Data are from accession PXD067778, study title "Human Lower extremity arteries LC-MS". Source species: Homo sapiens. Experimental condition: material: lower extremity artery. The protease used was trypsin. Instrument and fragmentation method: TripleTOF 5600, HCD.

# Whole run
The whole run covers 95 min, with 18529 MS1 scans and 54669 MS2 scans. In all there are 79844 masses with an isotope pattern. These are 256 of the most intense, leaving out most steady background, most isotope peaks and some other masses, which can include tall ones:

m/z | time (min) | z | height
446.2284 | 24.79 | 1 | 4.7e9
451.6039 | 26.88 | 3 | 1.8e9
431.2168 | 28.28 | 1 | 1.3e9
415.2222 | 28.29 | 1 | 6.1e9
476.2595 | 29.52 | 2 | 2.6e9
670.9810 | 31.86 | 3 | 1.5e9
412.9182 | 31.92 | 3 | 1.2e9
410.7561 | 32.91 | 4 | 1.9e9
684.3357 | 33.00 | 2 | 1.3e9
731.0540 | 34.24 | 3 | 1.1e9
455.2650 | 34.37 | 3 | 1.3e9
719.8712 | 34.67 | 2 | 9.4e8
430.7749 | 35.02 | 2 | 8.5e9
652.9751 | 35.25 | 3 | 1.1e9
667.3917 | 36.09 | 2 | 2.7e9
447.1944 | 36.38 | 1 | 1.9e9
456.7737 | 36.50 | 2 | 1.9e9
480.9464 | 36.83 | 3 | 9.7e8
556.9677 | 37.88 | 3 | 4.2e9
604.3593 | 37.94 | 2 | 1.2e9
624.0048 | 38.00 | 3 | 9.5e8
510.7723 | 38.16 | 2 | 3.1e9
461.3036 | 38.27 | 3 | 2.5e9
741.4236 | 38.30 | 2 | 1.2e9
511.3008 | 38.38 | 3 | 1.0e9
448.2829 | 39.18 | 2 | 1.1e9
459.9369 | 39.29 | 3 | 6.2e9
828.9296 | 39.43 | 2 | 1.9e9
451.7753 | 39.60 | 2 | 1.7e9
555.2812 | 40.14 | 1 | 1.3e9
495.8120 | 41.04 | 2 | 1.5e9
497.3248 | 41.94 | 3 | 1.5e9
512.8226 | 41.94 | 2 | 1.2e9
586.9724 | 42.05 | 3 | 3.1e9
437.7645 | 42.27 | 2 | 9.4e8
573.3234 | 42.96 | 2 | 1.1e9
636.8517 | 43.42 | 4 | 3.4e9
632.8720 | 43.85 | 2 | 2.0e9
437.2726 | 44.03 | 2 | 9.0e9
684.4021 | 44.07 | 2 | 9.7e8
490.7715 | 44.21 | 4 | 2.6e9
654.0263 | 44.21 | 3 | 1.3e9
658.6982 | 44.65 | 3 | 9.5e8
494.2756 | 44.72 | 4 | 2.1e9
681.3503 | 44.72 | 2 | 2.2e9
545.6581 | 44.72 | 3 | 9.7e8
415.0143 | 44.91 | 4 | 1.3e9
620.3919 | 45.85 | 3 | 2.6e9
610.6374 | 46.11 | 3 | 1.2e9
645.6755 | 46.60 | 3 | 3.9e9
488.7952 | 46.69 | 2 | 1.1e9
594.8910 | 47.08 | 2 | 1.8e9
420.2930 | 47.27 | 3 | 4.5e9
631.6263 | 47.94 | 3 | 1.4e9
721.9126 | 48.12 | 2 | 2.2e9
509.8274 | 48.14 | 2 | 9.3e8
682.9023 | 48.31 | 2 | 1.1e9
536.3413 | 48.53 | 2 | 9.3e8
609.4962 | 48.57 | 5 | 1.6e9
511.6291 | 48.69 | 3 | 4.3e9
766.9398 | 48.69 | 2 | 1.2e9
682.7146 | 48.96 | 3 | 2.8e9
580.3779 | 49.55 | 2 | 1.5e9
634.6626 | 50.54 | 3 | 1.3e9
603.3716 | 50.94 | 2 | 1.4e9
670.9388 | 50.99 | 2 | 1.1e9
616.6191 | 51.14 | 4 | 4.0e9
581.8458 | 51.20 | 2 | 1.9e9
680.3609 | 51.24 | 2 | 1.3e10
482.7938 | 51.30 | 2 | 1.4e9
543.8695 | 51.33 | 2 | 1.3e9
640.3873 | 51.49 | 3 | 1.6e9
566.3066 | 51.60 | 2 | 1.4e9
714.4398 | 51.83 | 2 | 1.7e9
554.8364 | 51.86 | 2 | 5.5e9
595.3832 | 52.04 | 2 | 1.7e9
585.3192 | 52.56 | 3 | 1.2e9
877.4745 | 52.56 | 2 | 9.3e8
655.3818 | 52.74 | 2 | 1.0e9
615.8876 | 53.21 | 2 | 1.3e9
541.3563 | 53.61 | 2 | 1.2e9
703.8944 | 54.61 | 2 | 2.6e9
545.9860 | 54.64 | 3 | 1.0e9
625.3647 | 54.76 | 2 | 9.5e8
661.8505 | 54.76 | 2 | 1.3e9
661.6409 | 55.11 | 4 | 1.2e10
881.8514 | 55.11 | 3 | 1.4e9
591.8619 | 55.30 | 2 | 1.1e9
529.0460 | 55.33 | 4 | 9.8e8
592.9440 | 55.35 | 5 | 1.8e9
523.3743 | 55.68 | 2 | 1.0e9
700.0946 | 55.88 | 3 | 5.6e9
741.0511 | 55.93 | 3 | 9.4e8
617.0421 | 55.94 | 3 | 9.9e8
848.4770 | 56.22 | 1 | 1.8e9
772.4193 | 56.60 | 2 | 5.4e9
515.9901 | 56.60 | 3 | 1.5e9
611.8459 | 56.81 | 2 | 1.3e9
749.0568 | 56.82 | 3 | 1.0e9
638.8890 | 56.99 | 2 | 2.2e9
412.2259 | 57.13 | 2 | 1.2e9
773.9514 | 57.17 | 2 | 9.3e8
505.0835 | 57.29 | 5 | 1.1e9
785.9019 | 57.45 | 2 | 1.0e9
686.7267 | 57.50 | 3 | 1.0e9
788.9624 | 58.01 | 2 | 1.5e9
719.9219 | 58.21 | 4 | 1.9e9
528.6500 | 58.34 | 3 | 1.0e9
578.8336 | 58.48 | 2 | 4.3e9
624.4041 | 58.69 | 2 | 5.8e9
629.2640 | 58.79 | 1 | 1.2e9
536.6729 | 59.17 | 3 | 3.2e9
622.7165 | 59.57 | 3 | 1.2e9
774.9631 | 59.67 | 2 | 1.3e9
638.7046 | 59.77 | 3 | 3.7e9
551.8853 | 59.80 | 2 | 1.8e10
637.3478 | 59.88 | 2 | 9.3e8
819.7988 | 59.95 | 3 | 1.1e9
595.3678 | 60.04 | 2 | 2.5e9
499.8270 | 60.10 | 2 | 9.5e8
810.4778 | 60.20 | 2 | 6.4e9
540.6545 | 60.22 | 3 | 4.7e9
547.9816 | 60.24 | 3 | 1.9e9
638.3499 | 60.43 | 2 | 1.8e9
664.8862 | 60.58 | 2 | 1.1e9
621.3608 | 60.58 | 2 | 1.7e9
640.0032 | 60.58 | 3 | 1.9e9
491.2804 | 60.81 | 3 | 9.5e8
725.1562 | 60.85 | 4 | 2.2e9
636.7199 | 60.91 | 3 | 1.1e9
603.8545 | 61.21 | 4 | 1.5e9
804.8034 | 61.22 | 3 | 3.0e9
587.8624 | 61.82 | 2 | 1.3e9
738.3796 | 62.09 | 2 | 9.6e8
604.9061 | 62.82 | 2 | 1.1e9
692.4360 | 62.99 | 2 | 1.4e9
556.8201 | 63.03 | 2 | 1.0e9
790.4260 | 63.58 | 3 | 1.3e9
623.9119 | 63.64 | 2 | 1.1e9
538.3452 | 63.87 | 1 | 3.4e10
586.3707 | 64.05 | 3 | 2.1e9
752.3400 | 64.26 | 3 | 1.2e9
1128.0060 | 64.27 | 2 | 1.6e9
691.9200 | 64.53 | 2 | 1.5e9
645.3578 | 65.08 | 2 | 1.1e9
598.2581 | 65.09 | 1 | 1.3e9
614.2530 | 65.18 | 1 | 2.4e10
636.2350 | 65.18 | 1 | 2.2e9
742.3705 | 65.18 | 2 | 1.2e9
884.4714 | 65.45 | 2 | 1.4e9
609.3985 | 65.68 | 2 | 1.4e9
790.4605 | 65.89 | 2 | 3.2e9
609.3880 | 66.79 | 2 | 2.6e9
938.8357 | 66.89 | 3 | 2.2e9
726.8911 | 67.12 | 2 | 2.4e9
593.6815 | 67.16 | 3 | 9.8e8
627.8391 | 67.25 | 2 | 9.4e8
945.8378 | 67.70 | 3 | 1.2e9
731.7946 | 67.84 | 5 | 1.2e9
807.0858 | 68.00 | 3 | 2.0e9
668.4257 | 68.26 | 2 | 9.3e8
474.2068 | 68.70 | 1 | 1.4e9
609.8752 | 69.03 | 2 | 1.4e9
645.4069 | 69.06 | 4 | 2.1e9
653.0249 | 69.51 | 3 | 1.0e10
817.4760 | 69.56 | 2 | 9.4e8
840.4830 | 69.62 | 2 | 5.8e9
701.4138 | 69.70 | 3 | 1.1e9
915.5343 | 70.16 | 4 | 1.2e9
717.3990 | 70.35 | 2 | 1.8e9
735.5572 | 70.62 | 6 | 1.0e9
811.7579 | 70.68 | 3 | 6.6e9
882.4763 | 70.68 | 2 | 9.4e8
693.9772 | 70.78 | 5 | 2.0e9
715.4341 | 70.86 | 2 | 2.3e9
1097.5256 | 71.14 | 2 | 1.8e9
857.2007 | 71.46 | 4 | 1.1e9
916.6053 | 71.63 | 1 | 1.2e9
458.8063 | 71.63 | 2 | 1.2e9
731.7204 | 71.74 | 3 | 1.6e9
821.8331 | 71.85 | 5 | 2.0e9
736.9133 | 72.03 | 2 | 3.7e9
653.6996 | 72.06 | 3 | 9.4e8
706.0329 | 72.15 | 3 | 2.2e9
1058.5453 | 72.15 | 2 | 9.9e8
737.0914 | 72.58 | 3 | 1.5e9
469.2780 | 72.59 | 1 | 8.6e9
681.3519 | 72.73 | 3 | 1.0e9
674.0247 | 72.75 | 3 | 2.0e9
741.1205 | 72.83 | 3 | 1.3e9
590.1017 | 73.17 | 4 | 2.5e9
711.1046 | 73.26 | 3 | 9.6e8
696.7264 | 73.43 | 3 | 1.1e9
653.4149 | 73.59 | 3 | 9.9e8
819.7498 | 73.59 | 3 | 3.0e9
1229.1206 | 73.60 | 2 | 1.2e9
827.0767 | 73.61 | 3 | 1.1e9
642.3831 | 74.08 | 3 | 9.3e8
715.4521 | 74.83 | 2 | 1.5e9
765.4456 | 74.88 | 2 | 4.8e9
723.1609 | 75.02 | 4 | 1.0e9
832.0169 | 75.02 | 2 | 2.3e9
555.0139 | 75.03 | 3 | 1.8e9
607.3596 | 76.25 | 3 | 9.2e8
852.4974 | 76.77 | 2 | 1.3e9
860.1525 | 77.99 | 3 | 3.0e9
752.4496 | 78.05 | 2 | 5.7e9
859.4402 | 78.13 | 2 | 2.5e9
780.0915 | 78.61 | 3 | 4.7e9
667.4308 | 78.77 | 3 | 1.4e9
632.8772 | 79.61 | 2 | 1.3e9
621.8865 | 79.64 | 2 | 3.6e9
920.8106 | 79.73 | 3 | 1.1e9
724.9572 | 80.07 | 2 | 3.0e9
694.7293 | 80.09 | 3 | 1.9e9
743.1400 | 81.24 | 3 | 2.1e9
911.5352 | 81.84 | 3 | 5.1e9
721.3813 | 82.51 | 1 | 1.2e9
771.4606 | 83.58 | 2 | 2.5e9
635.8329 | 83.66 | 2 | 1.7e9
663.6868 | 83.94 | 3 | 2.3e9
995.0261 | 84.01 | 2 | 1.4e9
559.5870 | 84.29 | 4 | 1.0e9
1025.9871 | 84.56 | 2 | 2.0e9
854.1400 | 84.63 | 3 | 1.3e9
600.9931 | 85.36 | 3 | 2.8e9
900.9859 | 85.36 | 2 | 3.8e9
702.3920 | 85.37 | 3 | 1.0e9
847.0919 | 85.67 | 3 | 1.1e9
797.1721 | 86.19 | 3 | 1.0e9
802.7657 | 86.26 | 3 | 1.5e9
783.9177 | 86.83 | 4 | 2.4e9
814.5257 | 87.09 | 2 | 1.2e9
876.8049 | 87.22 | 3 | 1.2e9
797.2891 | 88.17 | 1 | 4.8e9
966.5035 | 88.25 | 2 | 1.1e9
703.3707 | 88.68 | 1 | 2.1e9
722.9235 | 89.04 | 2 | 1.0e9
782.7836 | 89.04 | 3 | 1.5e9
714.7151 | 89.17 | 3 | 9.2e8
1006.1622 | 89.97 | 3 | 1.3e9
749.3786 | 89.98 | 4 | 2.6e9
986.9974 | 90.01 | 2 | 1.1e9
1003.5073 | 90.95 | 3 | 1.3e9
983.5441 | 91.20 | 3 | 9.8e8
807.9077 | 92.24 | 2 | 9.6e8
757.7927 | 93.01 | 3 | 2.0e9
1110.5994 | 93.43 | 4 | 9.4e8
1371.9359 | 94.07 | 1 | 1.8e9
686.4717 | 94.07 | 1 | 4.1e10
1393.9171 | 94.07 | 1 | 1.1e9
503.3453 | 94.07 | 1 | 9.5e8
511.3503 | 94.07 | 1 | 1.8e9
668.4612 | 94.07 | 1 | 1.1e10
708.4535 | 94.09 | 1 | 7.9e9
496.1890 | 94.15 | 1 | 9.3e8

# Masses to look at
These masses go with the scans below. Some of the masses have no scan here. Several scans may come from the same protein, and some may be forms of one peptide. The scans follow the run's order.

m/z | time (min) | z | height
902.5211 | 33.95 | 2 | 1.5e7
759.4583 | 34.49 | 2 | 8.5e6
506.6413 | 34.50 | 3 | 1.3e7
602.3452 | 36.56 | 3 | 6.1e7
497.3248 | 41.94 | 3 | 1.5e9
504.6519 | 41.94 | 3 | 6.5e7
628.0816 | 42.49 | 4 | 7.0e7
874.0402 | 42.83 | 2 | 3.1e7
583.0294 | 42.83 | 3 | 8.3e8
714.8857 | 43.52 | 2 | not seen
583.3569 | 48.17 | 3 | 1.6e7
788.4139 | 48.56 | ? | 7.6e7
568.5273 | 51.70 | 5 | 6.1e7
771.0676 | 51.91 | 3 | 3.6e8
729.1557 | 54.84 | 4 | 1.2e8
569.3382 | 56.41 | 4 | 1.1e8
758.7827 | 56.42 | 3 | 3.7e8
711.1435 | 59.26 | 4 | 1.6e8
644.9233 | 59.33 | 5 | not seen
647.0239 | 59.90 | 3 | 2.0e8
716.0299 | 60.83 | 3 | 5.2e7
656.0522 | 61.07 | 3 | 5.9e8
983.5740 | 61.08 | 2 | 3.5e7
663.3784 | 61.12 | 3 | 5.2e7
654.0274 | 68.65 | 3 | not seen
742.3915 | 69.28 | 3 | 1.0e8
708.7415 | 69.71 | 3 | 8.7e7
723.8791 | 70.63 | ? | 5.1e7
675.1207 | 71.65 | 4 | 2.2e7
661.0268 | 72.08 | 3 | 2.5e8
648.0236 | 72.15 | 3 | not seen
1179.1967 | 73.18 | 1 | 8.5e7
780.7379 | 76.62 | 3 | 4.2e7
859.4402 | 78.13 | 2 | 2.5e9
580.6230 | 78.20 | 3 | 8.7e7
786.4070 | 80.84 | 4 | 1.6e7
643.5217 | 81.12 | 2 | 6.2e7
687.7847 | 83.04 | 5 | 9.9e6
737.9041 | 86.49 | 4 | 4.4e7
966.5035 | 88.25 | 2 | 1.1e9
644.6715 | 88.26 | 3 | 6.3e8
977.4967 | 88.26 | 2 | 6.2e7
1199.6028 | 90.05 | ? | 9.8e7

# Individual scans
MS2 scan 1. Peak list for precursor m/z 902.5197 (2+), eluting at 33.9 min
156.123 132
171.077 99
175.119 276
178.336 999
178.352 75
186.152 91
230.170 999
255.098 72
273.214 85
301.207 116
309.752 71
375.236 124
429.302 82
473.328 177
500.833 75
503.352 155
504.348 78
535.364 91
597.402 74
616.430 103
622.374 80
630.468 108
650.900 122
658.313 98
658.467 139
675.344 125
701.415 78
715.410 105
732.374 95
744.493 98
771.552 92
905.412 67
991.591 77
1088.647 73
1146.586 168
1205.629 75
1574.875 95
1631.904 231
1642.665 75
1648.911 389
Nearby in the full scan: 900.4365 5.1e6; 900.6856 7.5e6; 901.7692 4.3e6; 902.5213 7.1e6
Explained peaks: 175.119 = y1; 230.170 = intact tag; 273.214 = a1; 301.207 = b1; 375.236 = y3; 622.374 = b7(2+); 630.468 = a2; 658.313 = y6-NH3; 658.467 = b2; 675.344 = y6; 715.410 = b9(2+); 771.552 = b3; 1146.586 = y10
First choice: (+229.16)-AK(+229.16)LQTENGELSR (0.99)
Protein: Myosin-7 (MYH7, P12883)

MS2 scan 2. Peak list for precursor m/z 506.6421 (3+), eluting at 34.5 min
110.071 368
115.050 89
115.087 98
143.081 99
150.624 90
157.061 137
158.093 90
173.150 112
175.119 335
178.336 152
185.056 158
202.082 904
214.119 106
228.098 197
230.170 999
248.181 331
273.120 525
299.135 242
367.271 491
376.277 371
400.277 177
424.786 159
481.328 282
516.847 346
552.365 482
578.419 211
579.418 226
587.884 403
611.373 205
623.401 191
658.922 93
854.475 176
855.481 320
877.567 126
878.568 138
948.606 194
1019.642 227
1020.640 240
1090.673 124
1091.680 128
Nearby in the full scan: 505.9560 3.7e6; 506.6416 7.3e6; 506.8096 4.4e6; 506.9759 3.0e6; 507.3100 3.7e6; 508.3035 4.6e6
Explained peaks: 115.087 = internal-AA-CO; 143.081 = internal-AA; 185.056 = b2-NH3; 202.082 = b2; 214.119 = internal-AAA; 230.170 = intact tag; 273.120 = b3; 367.271 = y2(2+); 376.277 = y1; 424.786 = y3(2+); 481.328 = y4(2+); 516.847 = y5(2+); 552.365 = y6(2+); 587.884 = y7(2+); 623.401 = y8(2+); 658.922 = y9(2+)
First choice: SNAAAAALDK(+229.16)K(+229.16) (0.99)
Protein: Myosin-7 (MYH7, P12883) (or a close relative)

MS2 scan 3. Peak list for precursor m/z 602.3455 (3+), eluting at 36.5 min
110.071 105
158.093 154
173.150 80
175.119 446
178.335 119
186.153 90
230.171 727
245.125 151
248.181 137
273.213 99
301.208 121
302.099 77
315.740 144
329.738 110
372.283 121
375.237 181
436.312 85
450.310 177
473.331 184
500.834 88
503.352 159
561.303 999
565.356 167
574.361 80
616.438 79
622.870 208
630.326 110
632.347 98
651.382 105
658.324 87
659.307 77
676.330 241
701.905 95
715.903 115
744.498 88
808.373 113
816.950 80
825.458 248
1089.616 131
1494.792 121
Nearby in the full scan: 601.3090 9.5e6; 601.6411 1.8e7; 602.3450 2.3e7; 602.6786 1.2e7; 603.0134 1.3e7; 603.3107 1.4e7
Against scan 1, the neutral mass is about 0.99 Da heavier. The peaks in common include scan 1's b1, y1 and y3. Moved by the same mass, divided by the ion's charge: that scan's b7(2+) to 622.870, b9(2+) to 715.903, y6 to 676.330.
Explained peaks: 158.093 = y1-NH3; 175.119 = y1; 230.171 = intact tag; 245.125 = y2-NH3; 273.213 = a1; 301.208 = b1; 302.099 = internal-EN(+0.98)G; 329.738 = b2(2+); 375.237 = y3; 450.310 = b4(2+); 500.834 = b5(2+); 561.303 = y5; 565.356 = b6(2+); 622.870 = b7(2+); 651.382 = b8(2+); 658.324 = y6-H2O; 659.307 = y6-NH3; 676.330 = y6; 715.903 = b9(2+)
First choice: (+229.16)-AK(+229.16)LQTEN(+0.98)GELSR (0.99)
Protein: Myosin-7 (MYH7, P12883)

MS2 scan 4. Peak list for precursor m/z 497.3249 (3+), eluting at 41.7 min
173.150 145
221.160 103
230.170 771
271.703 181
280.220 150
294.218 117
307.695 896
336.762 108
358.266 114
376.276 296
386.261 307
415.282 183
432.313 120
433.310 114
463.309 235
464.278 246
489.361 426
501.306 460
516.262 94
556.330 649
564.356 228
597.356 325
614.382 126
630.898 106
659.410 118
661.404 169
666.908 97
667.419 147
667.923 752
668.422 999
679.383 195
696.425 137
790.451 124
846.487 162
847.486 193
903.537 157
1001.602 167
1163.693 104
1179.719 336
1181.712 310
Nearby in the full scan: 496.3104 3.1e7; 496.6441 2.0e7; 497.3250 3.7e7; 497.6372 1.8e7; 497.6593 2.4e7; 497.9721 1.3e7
Explained peaks: 230.170 = intact tag; 294.218 = b1(2+); 358.266 = y1-H2O; 376.276 = y1; 415.282 = b3(2+); 489.361 = y2; 501.306 = b5(2+); 661.404 = y4; 790.451 = y5; 903.537 = y6; 1001.602 = b5
First choice: (+229.16)-K(+229.16)LEGDLK(+229.16) (0.35); else (+229.16)-K(+229.16)LEGDIK(+229.16) (0.30); else (+229.16)-K(+229.16)IEGDLK(+229.16) (0.30)
The I/L forms fit the peaks equally well.
Protein: Myosin-7 (MYH7, P12883) (or a close relative)

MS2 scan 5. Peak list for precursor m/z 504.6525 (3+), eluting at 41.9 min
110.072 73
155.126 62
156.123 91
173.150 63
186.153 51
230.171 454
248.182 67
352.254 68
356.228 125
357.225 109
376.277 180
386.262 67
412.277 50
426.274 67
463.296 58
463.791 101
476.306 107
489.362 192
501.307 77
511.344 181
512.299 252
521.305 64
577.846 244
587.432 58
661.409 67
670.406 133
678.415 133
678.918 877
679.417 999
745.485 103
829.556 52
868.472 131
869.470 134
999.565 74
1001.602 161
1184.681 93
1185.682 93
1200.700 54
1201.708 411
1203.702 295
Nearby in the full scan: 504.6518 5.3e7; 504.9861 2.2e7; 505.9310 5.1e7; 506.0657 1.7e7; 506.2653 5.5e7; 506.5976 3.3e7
Explained peaks: 230.171 = intact tag; 376.277 = y1; 489.362 = y2; 512.299 = b5(2+); 587.432 = b1; 829.556 = b3
First choice: (+229.16)-K(+229.16)LEGDLK(+229.16) with a sodium ion in place of a proton (+21.982 Da) (unlocalised) (0.15); else (+229.16)-K(+229.16)LEGDIK(+229.16) plus a sodium ion in place of a proton (+21.982 Da), site not determined (0.15); else (+229.16)-K(+229.16)IEGDLK(+229.16), carrying a sodium ion in place of a proton (+21.982 Da) at an undetermined site (0.15)
The I/L forms fit the peaks equally well.
Protein: Myosin-7 (MYH7, P12883) (or a close relative), if the peptide is right

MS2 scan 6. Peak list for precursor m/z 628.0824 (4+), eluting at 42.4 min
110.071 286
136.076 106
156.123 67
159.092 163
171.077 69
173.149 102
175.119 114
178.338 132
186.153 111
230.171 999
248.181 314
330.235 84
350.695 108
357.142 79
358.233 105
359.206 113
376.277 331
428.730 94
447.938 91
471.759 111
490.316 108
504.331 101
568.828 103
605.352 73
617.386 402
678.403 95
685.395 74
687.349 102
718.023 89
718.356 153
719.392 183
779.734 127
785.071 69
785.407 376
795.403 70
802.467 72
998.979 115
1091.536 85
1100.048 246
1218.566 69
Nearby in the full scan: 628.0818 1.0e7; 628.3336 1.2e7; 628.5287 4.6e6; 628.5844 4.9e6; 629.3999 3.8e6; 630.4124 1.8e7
Explained peaks: 136.076 = immonium Y; 230.171 = intact tag; 330.235 = a1; 358.233 = b1; 376.277 = y1; 504.331 = y2; 568.828 = b5(2+); 678.403 = y4; 687.349 = y10(2+); 718.023 = y14(3+); 718.356 = y14(3+) M+1; 795.403 = b9(2+)
First choice: (+229.16)-QK(+229.16)YEESQSELESSQK(+229.16) + a sodium ion in place of a proton (+21.982 Da) (site open) (0.40)
Protein: Myosin-7 (MYH7, P12883) (or a close relative), if the peptide is right

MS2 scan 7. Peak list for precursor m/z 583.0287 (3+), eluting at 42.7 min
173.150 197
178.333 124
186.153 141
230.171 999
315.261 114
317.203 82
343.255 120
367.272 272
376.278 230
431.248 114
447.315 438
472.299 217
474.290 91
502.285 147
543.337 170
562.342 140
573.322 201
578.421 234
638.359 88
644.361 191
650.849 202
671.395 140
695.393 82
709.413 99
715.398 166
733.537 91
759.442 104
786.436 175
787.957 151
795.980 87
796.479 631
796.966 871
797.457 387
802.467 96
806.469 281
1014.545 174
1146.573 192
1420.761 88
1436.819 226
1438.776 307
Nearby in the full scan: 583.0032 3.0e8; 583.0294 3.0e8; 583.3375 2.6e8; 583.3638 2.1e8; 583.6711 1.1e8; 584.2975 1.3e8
Against scan 2, this peptide measures about 229.16 Da heavier. Recurring here: scan 2's y1 and y2(2+). Moved by the same mass: that scan's b2 to 431.248, b3 to 502.285.
Explained peaks: 230.171 = intact tag; 317.203 = b1; 367.272 = y2(2+); 376.278 = y1; 431.248 = b2; 474.290 = a3; 502.285 = b3; 573.322 = b4; 644.361 = b5; 715.398 = b6; 733.537 = y2; 786.436 = b7; 1014.545 = b9
First choice: (+229.16)-SNAAAAALDK(+229.16)K(+229.16) (0.99)
Protein: Myosin-7 (MYH7, P12883) (or a close relative)

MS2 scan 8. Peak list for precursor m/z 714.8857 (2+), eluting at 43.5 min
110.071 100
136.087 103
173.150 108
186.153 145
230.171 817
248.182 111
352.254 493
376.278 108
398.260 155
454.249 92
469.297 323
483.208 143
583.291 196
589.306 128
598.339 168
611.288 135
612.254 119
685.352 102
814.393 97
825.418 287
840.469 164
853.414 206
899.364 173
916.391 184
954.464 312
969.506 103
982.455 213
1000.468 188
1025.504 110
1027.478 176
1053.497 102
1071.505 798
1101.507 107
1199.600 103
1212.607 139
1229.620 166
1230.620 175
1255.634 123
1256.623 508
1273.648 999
Explained peaks: 230.171 = intact tag; 376.278 = y1; 589.306 = b3; 598.339 = y3; 840.469 = y5; 954.464 = a6; 969.506 = y6; 982.455 = b6; 1025.504 = a7; 1053.497 = b7
First choice: (+229.16)-TEELEEAK(+229.16) with a sodium ion in place of a proton (+21.982 Da) (unlocalised) (0.40)
Protein: Myosin-7 (MYH7, P12883) (or a close relative), if the peptide is right

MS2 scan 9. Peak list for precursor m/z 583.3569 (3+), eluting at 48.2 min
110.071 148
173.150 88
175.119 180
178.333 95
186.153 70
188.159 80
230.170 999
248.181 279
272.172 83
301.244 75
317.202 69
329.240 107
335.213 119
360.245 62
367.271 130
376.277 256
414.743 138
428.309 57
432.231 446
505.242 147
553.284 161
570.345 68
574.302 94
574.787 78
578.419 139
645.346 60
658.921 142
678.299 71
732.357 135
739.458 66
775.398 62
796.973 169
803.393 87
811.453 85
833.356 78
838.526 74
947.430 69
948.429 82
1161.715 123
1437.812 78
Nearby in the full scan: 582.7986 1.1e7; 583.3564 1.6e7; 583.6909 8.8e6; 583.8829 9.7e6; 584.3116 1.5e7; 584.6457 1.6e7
Compared with scan 7, this peptide measures about 0.98 Da heavier. Shared peaks include that scan's b1, y1 and y2(2+). Shifted by that mass: scan 7's b2 to 432.231, b4 to 574.302, b5 to 645.346.
Explained peaks: 230.170 = intact tag; 317.202 = b1; 367.271 = y2(2+); 376.277 = y1; 432.231 = b2; 574.302 = b4; 645.346 = b5; 658.921 = y9(2+)
First choice: (+229.16)-SN(+0.98)AAAAALDK(+229.16)K(+229.16) (0.99)
Protein: Myosin-7 (MYH7, P12883) (or a close relative)

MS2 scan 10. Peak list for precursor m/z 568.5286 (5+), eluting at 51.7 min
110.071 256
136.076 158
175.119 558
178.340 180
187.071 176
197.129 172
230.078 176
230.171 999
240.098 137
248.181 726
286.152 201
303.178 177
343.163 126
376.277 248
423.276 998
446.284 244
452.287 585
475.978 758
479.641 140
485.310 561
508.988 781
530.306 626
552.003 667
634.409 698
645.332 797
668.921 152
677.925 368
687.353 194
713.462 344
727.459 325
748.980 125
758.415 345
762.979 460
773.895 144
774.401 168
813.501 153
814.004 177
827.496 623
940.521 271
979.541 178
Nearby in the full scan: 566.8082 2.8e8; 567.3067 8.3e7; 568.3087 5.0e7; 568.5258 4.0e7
Explained peaks: 110.071 = immonium H; 175.119 = y1; 187.071 = internal-AD; 230.078 = internal-DN; 230.171 = intact tag; 286.152 = y2-NH3; 303.178 = y2; 343.163 = internal-IDN; 423.276 = b5(3+); 452.287 = b6(3+); 485.310 = b7(3+); 508.988 = b8(3+); 530.306 = y4; 552.003 = b9(3+); 634.409 = b5(2+); 645.332 = y5; 668.921 = b6-H2O(2+); 677.925 = b6(2+); 727.459 = b7(2+); 758.415 = y6; 762.979 = b8(2+); 827.496 = b9(2+)
First choice: (+229.16)-K(+229.16)K(+229.16)HADSVAELGEQIDNLQR (0.99)
Protein: Myosin-7 (MYH7, P12883) (or a close relative)

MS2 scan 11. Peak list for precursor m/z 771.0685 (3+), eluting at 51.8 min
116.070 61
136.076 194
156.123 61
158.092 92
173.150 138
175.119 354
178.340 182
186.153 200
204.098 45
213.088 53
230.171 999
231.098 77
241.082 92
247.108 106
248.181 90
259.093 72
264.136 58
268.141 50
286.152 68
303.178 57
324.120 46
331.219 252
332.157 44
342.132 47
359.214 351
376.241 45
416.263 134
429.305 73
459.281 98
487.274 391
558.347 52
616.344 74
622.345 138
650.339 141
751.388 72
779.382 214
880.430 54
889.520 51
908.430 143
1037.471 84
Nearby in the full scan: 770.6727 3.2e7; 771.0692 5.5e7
Explained peaks: 136.076 = immonium Y; 158.092 = y1-NH3; 175.119 = y1; 213.088 = internal-ET-H2O; 230.171 = intact tag; 231.098 = internal-ET; 241.082 = internal-EE-H2O; 259.093 = internal-EE; 286.152 = y2-NH3; 303.178 = y2; 331.219 = a1; 359.214 = b1; 416.263 = y3; 429.305 = internal-AK(+229.16); 459.281 = a2; 487.274 = b2; 558.347 = internal-EAK(+229.16); 616.344 = y5; 622.345 = a3; 650.339 = b3; 751.388 = a4; 779.382 = b4; 880.430 = a5; 908.430 = b5; 1037.471 = b6
First choice: (+229.16)-EQYEEETEAK(+229.16)AELQR (0.99)
Protein: Myosin-7 (MYH7, P12883) (or a close relative)

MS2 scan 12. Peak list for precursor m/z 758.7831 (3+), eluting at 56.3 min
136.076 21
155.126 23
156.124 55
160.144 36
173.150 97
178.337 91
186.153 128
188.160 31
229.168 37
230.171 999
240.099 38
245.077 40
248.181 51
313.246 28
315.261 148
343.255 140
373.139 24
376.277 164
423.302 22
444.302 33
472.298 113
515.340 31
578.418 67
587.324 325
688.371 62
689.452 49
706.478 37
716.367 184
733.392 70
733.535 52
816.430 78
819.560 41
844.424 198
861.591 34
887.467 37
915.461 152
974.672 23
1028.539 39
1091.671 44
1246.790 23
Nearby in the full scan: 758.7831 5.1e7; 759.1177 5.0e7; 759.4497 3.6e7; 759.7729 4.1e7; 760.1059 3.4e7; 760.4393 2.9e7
Explained peaks: 230.171 = intact tag; 245.077 = internal-ED; 315.261 = a1; 343.255 = b1; 373.139 = internal-DEQ; 376.277 = y1; 444.302 = a2; 472.298 = b2; 587.324 = b3; 688.371 = a4; 716.367 = b4; 733.535 = y2; 816.430 = a5; 844.424 = b5; 861.591 = y3; 887.467 = a6; 915.461 = b6; 974.672 = y4; 1028.539 = b7; 1246.790 = y7
First choice: (+229.16)-IEDEQALGSQLQK(+229.16)K(+229.16) (0.99)
Protein: Myosin-7 (MYH7, P12883)

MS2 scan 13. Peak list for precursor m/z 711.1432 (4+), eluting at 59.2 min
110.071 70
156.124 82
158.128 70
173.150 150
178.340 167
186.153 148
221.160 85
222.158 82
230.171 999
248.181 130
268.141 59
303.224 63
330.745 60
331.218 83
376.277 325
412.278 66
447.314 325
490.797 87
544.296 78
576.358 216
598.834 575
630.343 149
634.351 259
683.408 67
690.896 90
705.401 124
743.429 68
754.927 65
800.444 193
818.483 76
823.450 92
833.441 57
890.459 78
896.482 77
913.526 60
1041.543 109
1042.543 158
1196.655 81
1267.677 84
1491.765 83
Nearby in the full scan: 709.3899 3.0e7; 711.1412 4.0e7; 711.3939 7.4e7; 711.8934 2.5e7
Explained peaks: 230.171 = intact tag; 303.224 = a1; 331.218 = b1; 376.277 = y1; 447.314 = y2; 490.797 = b4(2+); 576.358 = y3; 598.834 = b6(2+); 634.351 = b7(2+); 690.896 = b8(2+); 705.401 = y4; 754.927 = b9(2+); 818.483 = y5; 823.450 = y12(2+); 1196.655 = b6
First choice: (+229.16)-TK(+229.16)YETDAIQRTEELEEAK(+229.16) (0.99)
Protein: Myosin-7 (MYH7, P12883) (or a close relative)
Another precursor seems to contribute: (+229.16)-GAGTGGLGLTVEGPC(+57.02)EAK(+229.16)/3 at m/z 711.39, with 630.343 = b6; 743.429 = b7; 800.444 = b8; 833.441 = y5; 890.459 = y6

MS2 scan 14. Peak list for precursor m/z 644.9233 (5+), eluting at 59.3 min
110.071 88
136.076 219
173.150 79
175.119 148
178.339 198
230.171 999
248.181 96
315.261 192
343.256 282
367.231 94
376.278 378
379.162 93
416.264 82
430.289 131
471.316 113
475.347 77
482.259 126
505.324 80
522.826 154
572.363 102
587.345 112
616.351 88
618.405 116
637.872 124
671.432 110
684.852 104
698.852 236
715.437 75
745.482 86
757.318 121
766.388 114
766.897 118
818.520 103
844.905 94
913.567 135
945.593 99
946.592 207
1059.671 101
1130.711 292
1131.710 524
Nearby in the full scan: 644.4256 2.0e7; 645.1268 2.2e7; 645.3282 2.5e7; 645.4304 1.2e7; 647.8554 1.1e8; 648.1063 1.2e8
Relative to scan 11, the neutral mass is about 909.40 Da heavier. The peaks in common include scan 11's y1, y3 and y5.
Explained peaks: 110.071 = immonium H; 136.076 = immonium Y; 175.119 = y1; 230.171 = intact tag; 367.231 = b1; 379.162 = b4(2+); 416.264 = y3; 482.259 = b2; 522.826 = y7(2+); 587.345 = y8(2+); 616.351 = y5; 637.872 = y9(2+); 671.432 = internal-K(+229.16)AEL; 698.852 = b9(2+); 757.318 = b4; 844.905 = b11(2+)
First choice: (+229.16)-HDC(+57.02)DLLREQYEEETEAK(+229.16)AELQR (0.99)
Protein: Myosin-7 (MYH7, P12883) (or a close relative)

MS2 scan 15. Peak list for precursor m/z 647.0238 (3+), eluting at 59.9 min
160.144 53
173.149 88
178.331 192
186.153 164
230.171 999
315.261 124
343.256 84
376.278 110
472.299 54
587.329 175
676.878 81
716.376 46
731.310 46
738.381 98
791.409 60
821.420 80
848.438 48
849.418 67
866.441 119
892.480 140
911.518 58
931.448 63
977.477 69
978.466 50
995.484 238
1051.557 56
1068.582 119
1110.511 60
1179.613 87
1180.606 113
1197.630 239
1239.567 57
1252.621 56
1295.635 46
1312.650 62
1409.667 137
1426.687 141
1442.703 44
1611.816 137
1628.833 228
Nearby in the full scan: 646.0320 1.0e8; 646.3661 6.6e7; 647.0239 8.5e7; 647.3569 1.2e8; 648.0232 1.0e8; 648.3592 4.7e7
Explained peaks: nothing assigned
First choice: none found

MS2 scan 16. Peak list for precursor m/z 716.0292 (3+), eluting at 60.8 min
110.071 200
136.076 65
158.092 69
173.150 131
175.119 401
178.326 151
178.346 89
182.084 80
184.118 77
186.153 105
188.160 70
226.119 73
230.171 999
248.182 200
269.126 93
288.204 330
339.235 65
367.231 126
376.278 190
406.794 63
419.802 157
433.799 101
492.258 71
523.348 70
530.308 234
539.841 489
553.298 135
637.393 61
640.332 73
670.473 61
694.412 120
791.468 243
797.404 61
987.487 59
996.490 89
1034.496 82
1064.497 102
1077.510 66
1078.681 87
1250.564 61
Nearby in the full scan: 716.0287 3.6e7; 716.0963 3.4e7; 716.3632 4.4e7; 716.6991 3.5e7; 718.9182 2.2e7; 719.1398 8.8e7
Explained peaks: 110.071 = immonium H; 158.092 = y1-NH3; 175.119 = y1; 184.118 = b1(2+); 230.171 = intact tag; 339.235 = a1; 367.231 = b1; 530.308 = y4; 553.298 = b3; 640.332 = b4; 797.404 = y14(2+); 1077.510 = y9-NH3
First choice: (+229.16)-HADSVAELGEQIDNLQR plus a sodium ion in place of a proton (+21.982 Da), site not determined (0.40)
Protein: Myosin-7 (MYH7, P12883) (or a close relative), if the peptide is right

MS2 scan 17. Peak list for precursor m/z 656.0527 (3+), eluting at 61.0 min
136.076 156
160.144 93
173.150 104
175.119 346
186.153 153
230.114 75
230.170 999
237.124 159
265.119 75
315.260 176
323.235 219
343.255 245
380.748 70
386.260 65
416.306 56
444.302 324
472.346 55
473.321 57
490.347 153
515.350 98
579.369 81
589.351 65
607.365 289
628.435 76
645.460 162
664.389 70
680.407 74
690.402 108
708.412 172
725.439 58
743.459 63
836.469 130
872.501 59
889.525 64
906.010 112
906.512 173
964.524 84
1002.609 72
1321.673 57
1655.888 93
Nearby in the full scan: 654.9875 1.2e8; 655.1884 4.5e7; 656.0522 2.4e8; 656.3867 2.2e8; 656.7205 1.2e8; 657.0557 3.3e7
Explained peaks: 136.076 = immonium Y; 175.119 = y1; 230.114 = internal-TQ; 230.170 = intact tag; 237.124 = internal-TY-CO; 265.119 = internal-TY; 315.260 = a1; 323.235 = y3(2+); 343.255 = b1; 380.748 = y4(2+); 416.306 = a2; 444.302 = b2; 515.350 = y2-NH3; 579.369 = a3; 589.351 = b3-H2O; 607.365 = b3; 628.435 = y3-NH3; 645.460 = y3; 690.402 = b4-H2O; 708.412 = b4; 743.459 = y4-NH3; 836.469 = b5; 872.501 = y5-NH3; 889.525 = y5; 964.524 = b6; 1002.609 = y6; 1321.673 = b9
First choice: (+229.16)-LTYTQQLEDLK(+229.16)R (0.99)
Protein: Myosin-7 (MYH7, P12883)

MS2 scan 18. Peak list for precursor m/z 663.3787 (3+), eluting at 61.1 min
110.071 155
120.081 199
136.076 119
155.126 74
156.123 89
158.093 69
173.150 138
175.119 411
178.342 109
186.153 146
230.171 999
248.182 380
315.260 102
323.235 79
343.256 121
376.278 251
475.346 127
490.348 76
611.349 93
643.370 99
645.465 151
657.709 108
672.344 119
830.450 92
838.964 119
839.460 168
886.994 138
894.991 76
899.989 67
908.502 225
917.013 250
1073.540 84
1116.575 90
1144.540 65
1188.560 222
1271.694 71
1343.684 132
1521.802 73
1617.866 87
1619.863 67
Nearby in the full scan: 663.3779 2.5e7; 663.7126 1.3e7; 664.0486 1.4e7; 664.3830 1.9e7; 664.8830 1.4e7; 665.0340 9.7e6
Explained peaks: nothing assigned
First choice: unidentified

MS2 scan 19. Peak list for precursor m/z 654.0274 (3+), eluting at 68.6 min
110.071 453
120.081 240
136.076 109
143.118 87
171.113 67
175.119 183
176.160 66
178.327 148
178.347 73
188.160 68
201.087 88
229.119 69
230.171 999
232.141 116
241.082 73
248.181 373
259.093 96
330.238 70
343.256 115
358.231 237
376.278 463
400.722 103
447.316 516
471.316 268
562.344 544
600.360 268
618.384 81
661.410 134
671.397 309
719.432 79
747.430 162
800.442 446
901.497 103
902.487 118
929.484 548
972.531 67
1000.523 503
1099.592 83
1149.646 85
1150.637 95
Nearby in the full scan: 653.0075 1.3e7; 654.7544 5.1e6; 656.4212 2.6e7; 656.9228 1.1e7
Explained peaks: 143.118 = internal-AV-CO; 171.113 = internal-AV; 201.087 = internal-EA; 229.119 = internal-VE; 230.171 = intact tag; 241.082 = internal-EE-H2O; 259.093 = internal-EE; 343.256 = b1; 376.278 = y1; 447.316 = y2; 471.316 = b2; 562.344 = y3; 600.360 = b3; 661.410 = y4; 671.397 = b4; 800.442 = b5; 929.484 = b6; 972.531 = a7; 1000.523 = b7; 1099.592 = b8
First choice: (+229.16)-LQEAEEAVEAVN(+0.98)AK(+229.16) (0.99)
Protein: Myosin-7 (MYH7, P12883)

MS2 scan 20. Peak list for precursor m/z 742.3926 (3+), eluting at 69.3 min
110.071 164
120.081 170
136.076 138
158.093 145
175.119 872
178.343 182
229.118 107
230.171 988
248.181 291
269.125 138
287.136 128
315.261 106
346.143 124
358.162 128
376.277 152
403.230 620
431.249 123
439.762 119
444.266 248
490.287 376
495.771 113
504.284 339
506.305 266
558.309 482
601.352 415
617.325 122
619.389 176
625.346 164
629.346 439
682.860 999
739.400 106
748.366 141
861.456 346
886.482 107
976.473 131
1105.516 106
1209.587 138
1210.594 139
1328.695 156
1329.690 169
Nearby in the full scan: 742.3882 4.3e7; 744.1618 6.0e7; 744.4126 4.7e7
Explained peaks: 110.071 = immonium H; 158.093 = y1-NH3; 175.119 = y1; 229.118 = internal-DL; 230.171 = intact tag; 287.136 = y2-NH3; 346.143 = internal-MVD; 358.162 = internal-IED; 403.230 = y3; 431.249 = b5-NH3(2+); 439.762 = b5(2+); 495.771 = b6-NH3(2+); 504.284 = b6(2+); 506.305 = b2-NH3; 617.325 = y5; 619.389 = b3-NH3; 625.346 = b8(2+); 682.860 = b9(2+); 739.400 = b10(2+); 748.366 = y6; 861.456 = y7; 976.473 = y8; 1105.516 = y9
First choice: (+229.16)-HRLQNEIEDLMVDVER (0.99)
Protein: Myosin-7 (MYH7, P12883) (or a close relative)

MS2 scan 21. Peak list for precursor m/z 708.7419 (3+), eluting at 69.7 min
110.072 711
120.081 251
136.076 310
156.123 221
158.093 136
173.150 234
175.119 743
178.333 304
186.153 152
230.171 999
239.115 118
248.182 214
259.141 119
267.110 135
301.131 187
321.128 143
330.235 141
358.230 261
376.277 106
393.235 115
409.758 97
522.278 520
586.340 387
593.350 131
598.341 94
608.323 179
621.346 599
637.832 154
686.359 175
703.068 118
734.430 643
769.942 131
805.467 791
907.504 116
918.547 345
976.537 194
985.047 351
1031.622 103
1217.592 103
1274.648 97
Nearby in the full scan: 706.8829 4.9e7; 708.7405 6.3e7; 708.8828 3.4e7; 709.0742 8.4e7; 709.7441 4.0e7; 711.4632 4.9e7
Explained peaks: 158.093 = y1-NH3; 175.119 = y1; 230.171 = intact tag; 259.141 = y2-NH3; 330.235 = a1; 358.230 = b1; 586.340 = b3; 703.068 = precursor-NH3(3+); 769.942 = y11(2+)
First choice: (+229.16)-QLDEK(+229.16)EALISQLTR + a sodium ion in place of a proton (+21.982 Da) (site open) (0.40)
Protein: Myosin-7 (MYH7, P12883), if the peptide is right

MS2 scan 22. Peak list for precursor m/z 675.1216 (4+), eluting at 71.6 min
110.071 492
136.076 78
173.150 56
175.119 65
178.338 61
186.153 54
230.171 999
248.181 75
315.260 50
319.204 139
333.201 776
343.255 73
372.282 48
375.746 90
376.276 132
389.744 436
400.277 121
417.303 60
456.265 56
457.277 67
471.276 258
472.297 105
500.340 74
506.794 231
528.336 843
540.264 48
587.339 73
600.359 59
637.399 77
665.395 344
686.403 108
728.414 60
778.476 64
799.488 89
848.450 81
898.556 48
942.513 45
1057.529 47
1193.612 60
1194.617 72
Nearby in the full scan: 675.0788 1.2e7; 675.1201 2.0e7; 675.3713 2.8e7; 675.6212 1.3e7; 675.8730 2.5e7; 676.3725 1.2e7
Explained peaks: 230.171 = intact tag; 315.260 = a1; 343.255 = b1; 376.276 = y1; 472.297 = b2; 600.359 = b3; 728.414 = b4; 942.513 = b6; 1057.529 = b7
First choice: (+229.16)-LEQQVDDLEGSLEQEK(+229.16)K(+229.16), carrying a sodium ion in place of a proton (+21.982 Da) at an undetermined site (0.40)
Protein: Myosin-7 (MYH7, P12883) (or a close relative), if the peptide is right

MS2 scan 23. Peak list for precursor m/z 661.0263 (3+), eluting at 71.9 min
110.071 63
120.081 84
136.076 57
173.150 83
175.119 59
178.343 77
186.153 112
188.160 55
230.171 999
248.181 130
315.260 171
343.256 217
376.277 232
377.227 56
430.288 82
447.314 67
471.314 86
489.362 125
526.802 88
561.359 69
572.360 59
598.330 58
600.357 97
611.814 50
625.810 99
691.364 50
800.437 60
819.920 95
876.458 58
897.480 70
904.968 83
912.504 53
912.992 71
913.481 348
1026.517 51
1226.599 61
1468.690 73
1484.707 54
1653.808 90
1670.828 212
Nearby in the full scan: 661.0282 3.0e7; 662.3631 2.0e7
Against scan 19, this peptide measures about 21.00 Da heavier. Recurring here: that scan's b1, b2, b3, b5, y1 and y2.
Explained peaks: 230.171 = intact tag; 315.260 = a1; 343.256 = b1; 376.277 = y1; 430.288 = y2-NH3; 447.314 = y2; 471.314 = b2; 526.802 = y8(2+); 561.359 = y3; 572.360 = a3; 600.357 = b3; 691.364 = y11(2+); 800.437 = b5; 819.920 = y13(2+)
First choice: (+229.16)-LQEAEEAVEAVNAK(+229.16) + a sodium ion in place of a proton (+21.982 Da) (site open) (0.90)
Protein: Myosin-7 (MYH7, P12883)

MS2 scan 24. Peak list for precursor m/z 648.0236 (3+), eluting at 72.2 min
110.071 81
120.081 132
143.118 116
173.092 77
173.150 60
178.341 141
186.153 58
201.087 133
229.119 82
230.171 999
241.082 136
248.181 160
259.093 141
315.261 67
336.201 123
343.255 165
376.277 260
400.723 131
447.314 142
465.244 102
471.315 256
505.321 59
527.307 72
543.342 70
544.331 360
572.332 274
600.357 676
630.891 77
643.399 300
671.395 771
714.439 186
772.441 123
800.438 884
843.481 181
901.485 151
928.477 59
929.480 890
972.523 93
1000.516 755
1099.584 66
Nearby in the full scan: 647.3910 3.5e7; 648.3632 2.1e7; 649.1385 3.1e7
Compared with scan 19, this peptide measures about 18.01 Da lighter. Shared peaks include scan 19's b3, b4, b5, b6, b7, b8, y1 and y2. Shifted by that mass: scan 19's y3 to 544.331, y4 to 643.399.
Explained peaks: 173.092 = internal-EA-CO; 201.087 = internal-EA; 229.119 = internal-VE; 230.171 = intact tag; 241.082 = internal-EE-H2O; 259.093 = internal-EE; 315.261 = a1; 343.255 = b1; 376.277 = y1; 447.314 = y2; 471.315 = b2; 527.307 = y3-NH3; 544.331 = y3; 600.357 = b3; 643.399 = y4; 671.395 = b4; 714.439 = y5; 772.441 = a5; 800.438 = b5; 843.481 = y6; 901.485 = a6; 929.480 = b6; 972.523 = a7; 1000.516 = b7; 1099.584 = b8
First choice: (+229.16)-LQEAEEAVEAVN(-17.03)AK(+229.16) (0.75)
Protein: Myosin-7 (MYH7, P12883), if the peptide is right

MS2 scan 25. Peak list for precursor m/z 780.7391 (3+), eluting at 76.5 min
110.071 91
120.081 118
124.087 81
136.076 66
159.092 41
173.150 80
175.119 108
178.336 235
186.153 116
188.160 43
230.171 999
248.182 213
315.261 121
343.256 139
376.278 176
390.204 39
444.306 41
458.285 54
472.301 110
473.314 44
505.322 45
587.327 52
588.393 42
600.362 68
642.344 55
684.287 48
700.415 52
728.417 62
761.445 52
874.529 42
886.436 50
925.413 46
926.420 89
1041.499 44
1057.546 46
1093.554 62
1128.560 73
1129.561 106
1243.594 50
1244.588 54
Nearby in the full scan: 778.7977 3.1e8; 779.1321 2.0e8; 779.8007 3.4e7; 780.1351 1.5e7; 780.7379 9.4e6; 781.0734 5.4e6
Explained peaks: 230.171 = intact tag; 315.261 = a1; 343.256 = b1; 376.278 = y1; 444.306 = a2; 472.301 = b2; 505.322 = y2; 600.362 = b3; 642.344 = y9(2+); 728.417 = b4; 1057.546 = b7
First choice: (+229.16)-LEQQVDDLEGSLEQEK(+229.16) and a sodium ion in place of a proton (+21.982 Da), position not fixed by the fragments (0.40)
Protein: Myosin-7 (MYH7, P12883) (or a close relative), if the peptide is right

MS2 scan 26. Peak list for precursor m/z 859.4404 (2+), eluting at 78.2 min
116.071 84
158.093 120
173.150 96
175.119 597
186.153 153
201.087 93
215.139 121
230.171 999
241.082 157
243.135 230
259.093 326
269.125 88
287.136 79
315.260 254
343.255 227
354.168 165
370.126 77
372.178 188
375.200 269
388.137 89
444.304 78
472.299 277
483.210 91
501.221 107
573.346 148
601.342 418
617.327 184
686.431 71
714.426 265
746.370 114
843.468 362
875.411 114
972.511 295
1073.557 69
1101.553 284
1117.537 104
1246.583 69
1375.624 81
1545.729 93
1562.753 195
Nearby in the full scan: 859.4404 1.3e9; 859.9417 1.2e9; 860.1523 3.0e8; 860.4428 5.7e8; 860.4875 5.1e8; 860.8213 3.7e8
Explained peaks: 158.093 = y1-NH3; 175.119 = y1; 201.087 = internal-EA; 215.139 = internal-EL-CO; 230.171 = intact tag; 241.082 = internal-EE-H2O; 243.135 = internal-EL; 259.093 = internal-EE; 287.136 = y2-NH3; 315.260 = a1; 343.255 = b1; 354.168 = internal-EEL-H2O; 370.126 = internal-EEE-H2O; 372.178 = internal-EEL; 375.200 = y3; 388.137 = internal-EEE; 444.304 = a2; 472.299 = b2; 501.221 = internal-EELE; 573.346 = a3; 601.342 = b3; 617.327 = y5; 686.431 = a4; 714.426 = b4; 746.370 = y6; 843.468 = b5; 875.411 = y7; 972.511 = b6; 1073.557 = a7; 1101.553 = b7; 1117.537 = y9; 1246.583 = y10; 1375.624 = y11
First choice: (+229.16)-IEELEEEIEAER (0.50); else (+229.16)-IEELEEELEAER (0.50)
The I/L forms fit the peaks equally well.
Protein: Myosin-7 (MYH7, P12883) (or a close relative)

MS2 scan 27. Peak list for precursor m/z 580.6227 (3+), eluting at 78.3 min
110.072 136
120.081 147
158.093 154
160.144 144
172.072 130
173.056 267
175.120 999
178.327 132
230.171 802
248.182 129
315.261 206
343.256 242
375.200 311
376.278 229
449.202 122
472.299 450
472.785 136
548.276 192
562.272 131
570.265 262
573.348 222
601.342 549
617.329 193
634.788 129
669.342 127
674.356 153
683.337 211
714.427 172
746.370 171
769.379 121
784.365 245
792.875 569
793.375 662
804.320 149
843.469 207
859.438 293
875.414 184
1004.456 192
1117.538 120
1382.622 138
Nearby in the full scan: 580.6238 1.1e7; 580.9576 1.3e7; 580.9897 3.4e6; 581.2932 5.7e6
Explained peaks: 158.093 = y1-NH3; 175.120 = y1; 230.171 = intact tag; 315.261 = a1; 343.256 = b1; 375.200 = y3; 449.202 = y7(2+); 472.299 = b2; 570.265 = y9(2+); 573.348 = a3; 601.342 = b3; 617.329 = y5; 634.788 = y10(2+); 714.427 = b4; 746.370 = y6; 843.469 = b5
First choice: (+229.16)-IEELEEEIEAER and a sodium ion in place of a proton (+21.982 Da), position not fixed by the fragments (0.45); else (+229.16)-IEELEEELEAER and a sodium ion in place of a proton (+21.982 Da), position not fixed by the fragments (0.45)
The I/L forms fit the peaks equally well.
Protein: Myosin-7 (MYH7, P12883) (or a close relative)

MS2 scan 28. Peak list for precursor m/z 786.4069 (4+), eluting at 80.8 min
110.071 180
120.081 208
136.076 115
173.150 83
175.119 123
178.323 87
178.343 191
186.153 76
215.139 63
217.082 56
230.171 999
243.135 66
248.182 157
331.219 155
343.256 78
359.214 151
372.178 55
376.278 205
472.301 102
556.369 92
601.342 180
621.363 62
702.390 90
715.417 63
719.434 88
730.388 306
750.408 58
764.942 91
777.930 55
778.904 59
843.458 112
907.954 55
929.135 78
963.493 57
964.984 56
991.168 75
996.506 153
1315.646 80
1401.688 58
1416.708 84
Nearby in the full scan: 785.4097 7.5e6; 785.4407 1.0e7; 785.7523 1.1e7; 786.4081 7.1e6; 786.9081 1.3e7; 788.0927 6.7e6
Explained peaks: 230.171 = intact tag; 331.219 = a1; 359.214 = b1; 372.178 = internal-LEE; 376.278 = y1; 472.301 = b2; 601.342 = b3; 621.363 = y3; 702.390 = a4; 730.388 = b4; 778.904 = y13(2+); 907.954 = y15(2+); 963.493 = b16-H2O(2+); 996.506 = y6-NH3
First choice: (+229.16)-ELEEISERLEEAGGATSVQIEMNK(+229.16) and a sodium ion in place of a proton (+21.982 Da), position not fixed by the fragments (0.40)
Protein: Myosin-7 (MYH7, P12883) (or a close relative), if the peptide is right

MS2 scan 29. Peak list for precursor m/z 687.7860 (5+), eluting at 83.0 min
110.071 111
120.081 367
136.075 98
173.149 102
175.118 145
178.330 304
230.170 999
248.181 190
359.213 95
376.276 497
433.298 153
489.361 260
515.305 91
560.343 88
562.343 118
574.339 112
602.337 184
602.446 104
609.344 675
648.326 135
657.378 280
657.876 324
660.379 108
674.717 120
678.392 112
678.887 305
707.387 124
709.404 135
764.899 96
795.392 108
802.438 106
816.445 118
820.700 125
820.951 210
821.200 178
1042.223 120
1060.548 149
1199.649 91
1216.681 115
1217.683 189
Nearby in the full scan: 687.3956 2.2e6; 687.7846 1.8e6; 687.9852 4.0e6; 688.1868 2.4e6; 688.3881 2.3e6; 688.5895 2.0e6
Explained peaks: 120.081 = immonium F; 230.170 = intact tag; 359.213 = b1; 376.276 = y1; 489.361 = y2; 560.343 = b8(3+); 574.339 = internal-K(+229.16)SE; 602.446 = y3; 674.717 = b11(3+); 707.387 = y10(2+); 764.899 = y11(2+)
First choice: (+229.16)-EK(+229.16)SEFK(+229.16)LELDDVTSNMEQIIK(+229.16) plus a sodium ion in place of a proton (+21.982 Da), site not determined (0.40)
Protein: Myosin-7 (MYH7, P12883) (or a close relative), if the peptide is right

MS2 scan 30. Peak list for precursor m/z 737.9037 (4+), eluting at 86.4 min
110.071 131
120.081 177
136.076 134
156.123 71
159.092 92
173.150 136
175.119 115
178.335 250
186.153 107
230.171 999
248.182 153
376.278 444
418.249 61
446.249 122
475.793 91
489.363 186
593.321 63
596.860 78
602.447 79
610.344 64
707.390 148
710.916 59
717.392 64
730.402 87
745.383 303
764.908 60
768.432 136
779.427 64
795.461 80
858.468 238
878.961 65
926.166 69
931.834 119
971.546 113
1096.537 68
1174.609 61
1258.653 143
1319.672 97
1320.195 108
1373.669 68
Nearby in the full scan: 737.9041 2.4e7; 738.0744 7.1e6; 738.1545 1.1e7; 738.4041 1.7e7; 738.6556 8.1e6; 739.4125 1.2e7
Explained peaks: 120.081 = immonium F; 230.171 = intact tag; 376.278 = y1; 418.249 = a2; 446.249 = b2; 475.793 = b4(2+); 489.363 = y2; 593.321 = b3; 596.860 = b6(2+); 602.447 = y3; 707.390 = y10(2+); 710.916 = b8(2+); 764.908 = y11(2+); 768.432 = b9(2+); 878.961 = y13(2+)
First choice: (+229.16)-SEFK(+229.16)LELDDVTSNMEQIIK(+229.16) plus a sodium ion in place of a proton (+21.982 Da), site not determined (0.90)
Protein: Myosin-7 (MYH7, P12883) (or a close relative)

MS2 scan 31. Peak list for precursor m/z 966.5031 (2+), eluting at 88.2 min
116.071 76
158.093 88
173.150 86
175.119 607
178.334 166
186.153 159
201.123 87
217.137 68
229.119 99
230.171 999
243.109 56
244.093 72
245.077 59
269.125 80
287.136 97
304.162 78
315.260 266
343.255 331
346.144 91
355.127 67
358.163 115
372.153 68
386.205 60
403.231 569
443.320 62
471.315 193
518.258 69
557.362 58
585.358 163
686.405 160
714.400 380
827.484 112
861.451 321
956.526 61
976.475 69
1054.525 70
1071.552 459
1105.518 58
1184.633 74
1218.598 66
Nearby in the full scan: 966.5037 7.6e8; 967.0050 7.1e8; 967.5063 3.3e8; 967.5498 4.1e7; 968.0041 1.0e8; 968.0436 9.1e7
Against scan 20, the neutral mass is about 293.16 Da lighter. Recurring here: that scan's y1, y3, y7, y8 and y9.
Explained peaks: 158.093 = y1-NH3; 175.119 = y1; 201.123 = internal-DL-CO; 229.119 = internal-DL; 230.171 = intact tag; 243.109 = internal-QN; 244.093 = internal-NE; 245.077 = internal-ED; 287.136 = y2-NH3; 304.162 = y2; 315.260 = a1; 343.255 = b1; 346.144 = internal-MVD; 358.163 = internal-IED; 372.153 = internal-QNE; 386.205 = y3-NH3; 403.231 = y3; 443.320 = a2; 471.315 = b2; 518.258 = y4; 557.362 = a3; 585.358 = b3; 686.405 = a4; 714.400 = b4; 827.484 = b5; 861.451 = y7; 956.526 = b6; 976.475 = y8; 1054.525 = b7-NH3; 1071.552 = b7; 1105.518 = y9; 1184.633 = b8; 1218.598 = y10
First choice: (+229.16)-LQNEIEDLMVDVER (0.99)
Protein: Myosin-7 (MYH7, P12883) (or a close relative)

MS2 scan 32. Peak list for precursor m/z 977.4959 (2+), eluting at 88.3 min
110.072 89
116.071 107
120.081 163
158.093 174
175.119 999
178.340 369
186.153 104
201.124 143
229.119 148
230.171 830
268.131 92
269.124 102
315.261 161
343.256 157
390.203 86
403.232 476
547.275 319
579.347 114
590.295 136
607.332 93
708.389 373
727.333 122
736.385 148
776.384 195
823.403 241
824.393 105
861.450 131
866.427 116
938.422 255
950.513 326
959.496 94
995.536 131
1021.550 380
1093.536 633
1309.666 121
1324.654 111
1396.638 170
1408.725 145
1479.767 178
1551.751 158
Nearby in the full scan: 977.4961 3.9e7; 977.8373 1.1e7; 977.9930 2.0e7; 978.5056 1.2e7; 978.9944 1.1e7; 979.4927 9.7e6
Explained peaks: 158.093 = y1-NH3; 175.119 = y1; 230.171 = intact tag; 315.261 = a1; 343.256 = b1; 403.232 = y3; 708.389 = a4; 736.385 = b4; 861.450 = y7; 1093.536 = b7; 1551.751 = b11
First choice: (+229.16)-LQNEIEDLMVDVER with a sodium ion in place of a proton (+21.982 Da); the site is not settled (0.40)
Protein: Myosin-7 (MYH7, P12883) (or a close relative), if the peptide is right

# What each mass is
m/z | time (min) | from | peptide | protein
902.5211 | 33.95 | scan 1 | (+229.16)-AK(+229.16)LQTENGELSR | MYH7
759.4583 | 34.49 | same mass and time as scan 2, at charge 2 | SNAAAAALDK(+229.16)K(+229.16) | MYH7 (or a close relative)
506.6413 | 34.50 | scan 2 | SNAAAAALDK(+229.16)K(+229.16) | MYH7 (or a close relative)
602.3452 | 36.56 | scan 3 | (+229.16)-AK(+229.16)LQTEN(+0.98)GELSR | MYH7
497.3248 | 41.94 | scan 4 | (+229.16)-K(+229.16)LEGDLK(+229.16) (I or L uncertain) | MYH7 (or a close relative)
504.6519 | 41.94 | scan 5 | (+229.16)-K(+229.16)LEGDLK(+229.16) + a sodium ion in place of a proton (+21.982 Da) (site open) (only a guess) | MYH7 (or a close relative), if the peptide is right
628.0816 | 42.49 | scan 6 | (+229.16)-QK(+229.16)YEESQSELESSQK(+229.16) and a sodium ion in place of a proton (+21.982 Da), position not fixed by the fragments (only a guess) | MYH7 (or a close relative), if the peptide is right
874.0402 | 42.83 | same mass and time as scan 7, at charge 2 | (+229.16)-SNAAAAALDK(+229.16)K(+229.16) | MYH7 (or a close relative)
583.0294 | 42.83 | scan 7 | (+229.16)-SNAAAAALDK(+229.16)K(+229.16) | MYH7 (or a close relative)
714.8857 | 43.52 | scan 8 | (+229.16)-TEELEEAK(+229.16) plus a sodium ion in place of a proton (+21.982 Da), site not determined (only a guess) | MYH7 (or a close relative), if the peptide is right
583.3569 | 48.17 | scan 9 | (+229.16)-SN(+0.98)AAAAALDK(+229.16)K(+229.16) | MYH7 (or a close relative)
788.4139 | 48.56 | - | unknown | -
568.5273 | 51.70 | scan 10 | (+229.16)-K(+229.16)K(+229.16)HADSVAELGEQIDNLQR | MYH7 (or a close relative)
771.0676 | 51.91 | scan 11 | (+229.16)-EQYEEETEAK(+229.16)AELQR | MYH7 (or a close relative)
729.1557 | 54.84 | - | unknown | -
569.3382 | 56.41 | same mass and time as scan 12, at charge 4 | (+229.16)-IEDEQALGSQLQK(+229.16)K(+229.16) | MYH7
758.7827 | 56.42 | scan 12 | (+229.16)-IEDEQALGSQLQK(+229.16)K(+229.16) | MYH7
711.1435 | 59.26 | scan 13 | (+229.16)-TK(+229.16)YETDAIQRTEELEEAK(+229.16) | MYH7 (or a close relative)
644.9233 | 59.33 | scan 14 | (+229.16)-HDC(+57.02)DLLREQYEEETEAK(+229.16)AELQR | MYH7 (or a close relative)
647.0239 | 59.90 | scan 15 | unknown | -
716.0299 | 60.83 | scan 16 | (+229.16)-HADSVAELGEQIDNLQR and a sodium ion in place of a proton (+21.982 Da), position not fixed by the fragments (only a guess) | MYH7 (or a close relative), if the peptide is right
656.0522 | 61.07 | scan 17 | (+229.16)-LTYTQQLEDLK(+229.16)R | MYH7
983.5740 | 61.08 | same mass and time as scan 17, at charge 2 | (+229.16)-LTYTQQLEDLK(+229.16)R | MYH7
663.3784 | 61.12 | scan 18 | unknown | -
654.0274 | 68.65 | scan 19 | (+229.16)-LQEAEEAVEAVN(+0.98)AK(+229.16) | MYH7
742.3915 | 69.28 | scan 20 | (+229.16)-HRLQNEIEDLMVDVER | MYH7 (or a close relative)
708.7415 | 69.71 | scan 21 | (+229.16)-QLDEK(+229.16)EALISQLTR plus a sodium ion in place of a proton (+21.982 Da), site not determined (only a guess) | MYH7, if the peptide is right
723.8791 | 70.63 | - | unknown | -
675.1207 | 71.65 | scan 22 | (+229.16)-LEQQVDDLEGSLEQEK(+229.16)K(+229.16), carrying a sodium ion in place of a proton (+21.982 Da) at an undetermined site (only a guess) | MYH7 (or a close relative), if the peptide is right
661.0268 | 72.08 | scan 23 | (+229.16)-LQEAEEAVEAVNAK(+229.16) with a sodium ion in place of a proton (+21.982 Da); the site is not settled | MYH7
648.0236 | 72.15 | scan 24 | (+229.16)-LQEAEEAVEAVN(-17.03)AK(+229.16) (uncertain) | MYH7, if the peptide is right
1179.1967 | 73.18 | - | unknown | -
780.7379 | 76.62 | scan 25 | (+229.16)-LEQQVDDLEGSLEQEK(+229.16), carrying a sodium ion in place of a proton (+21.982 Da) at an undetermined site (only a guess) | MYH7 (or a close relative), if the peptide is right
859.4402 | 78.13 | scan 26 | (+229.16)-IEELEEEIEAER (I or L uncertain) | MYH7 (or a close relative)
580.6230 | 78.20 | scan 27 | (+229.16)-IEELEEEIEAER with a sodium ion in place of a proton (+21.982 Da); the site is not settled (I or L uncertain) | MYH7 (or a close relative)
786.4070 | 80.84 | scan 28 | (+229.16)-ELEEISERLEEAGGATSVQIEMNK(+229.16) with a sodium ion in place of a proton (+21.982 Da) (unlocalised) (only a guess) | MYH7 (or a close relative), if the peptide is right
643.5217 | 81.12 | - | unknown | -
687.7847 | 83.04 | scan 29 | (+229.16)-EK(+229.16)SEFK(+229.16)LELDDVTSNMEQIIK(+229.16) + a sodium ion in place of a proton (+21.982 Da) (site open) (only a guess) | MYH7 (or a close relative), if the peptide is right
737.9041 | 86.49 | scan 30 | (+229.16)-SEFK(+229.16)LELDDVTSNMEQIIK(+229.16) + a sodium ion in place of a proton (+21.982 Da) (site open) | MYH7 (or a close relative)
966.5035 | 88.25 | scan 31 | (+229.16)-LQNEIEDLMVDVER | MYH7 (or a close relative)
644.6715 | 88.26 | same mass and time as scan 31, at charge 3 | (+229.16)-LQNEIEDLMVDVER | MYH7 (or a close relative)
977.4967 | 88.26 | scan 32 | (+229.16)-LQNEIEDLMVDVER, carrying a sodium ion in place of a proton (+21.982 Da) at an undetermined site (only a guess) | MYH7 (or a close relative), if the peptide is right
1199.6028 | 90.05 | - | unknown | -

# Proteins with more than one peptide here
- Scans 1, 2, 3, 4, 7, 9, 10, 11, 12, 13, 14, 17, 19, 20, 23, 26, 27, 30 and 31: 14 peptides of Myosin-7 (MYH7, P12883). These scans cover residues 1054-1060, 1094-1107, 1115-1126, 1194-1212, 1222-1240, 1278-1289, 1306-1317, 1338-1359, 1373-1390, 1397-1410 and 1419-1445 of its 1935 residues. 10 of the peptides could also come from a close relative. Scans 5, 6, 8, 16, 21, 22, 24, 25, 28, 29 and 32 may belong here too.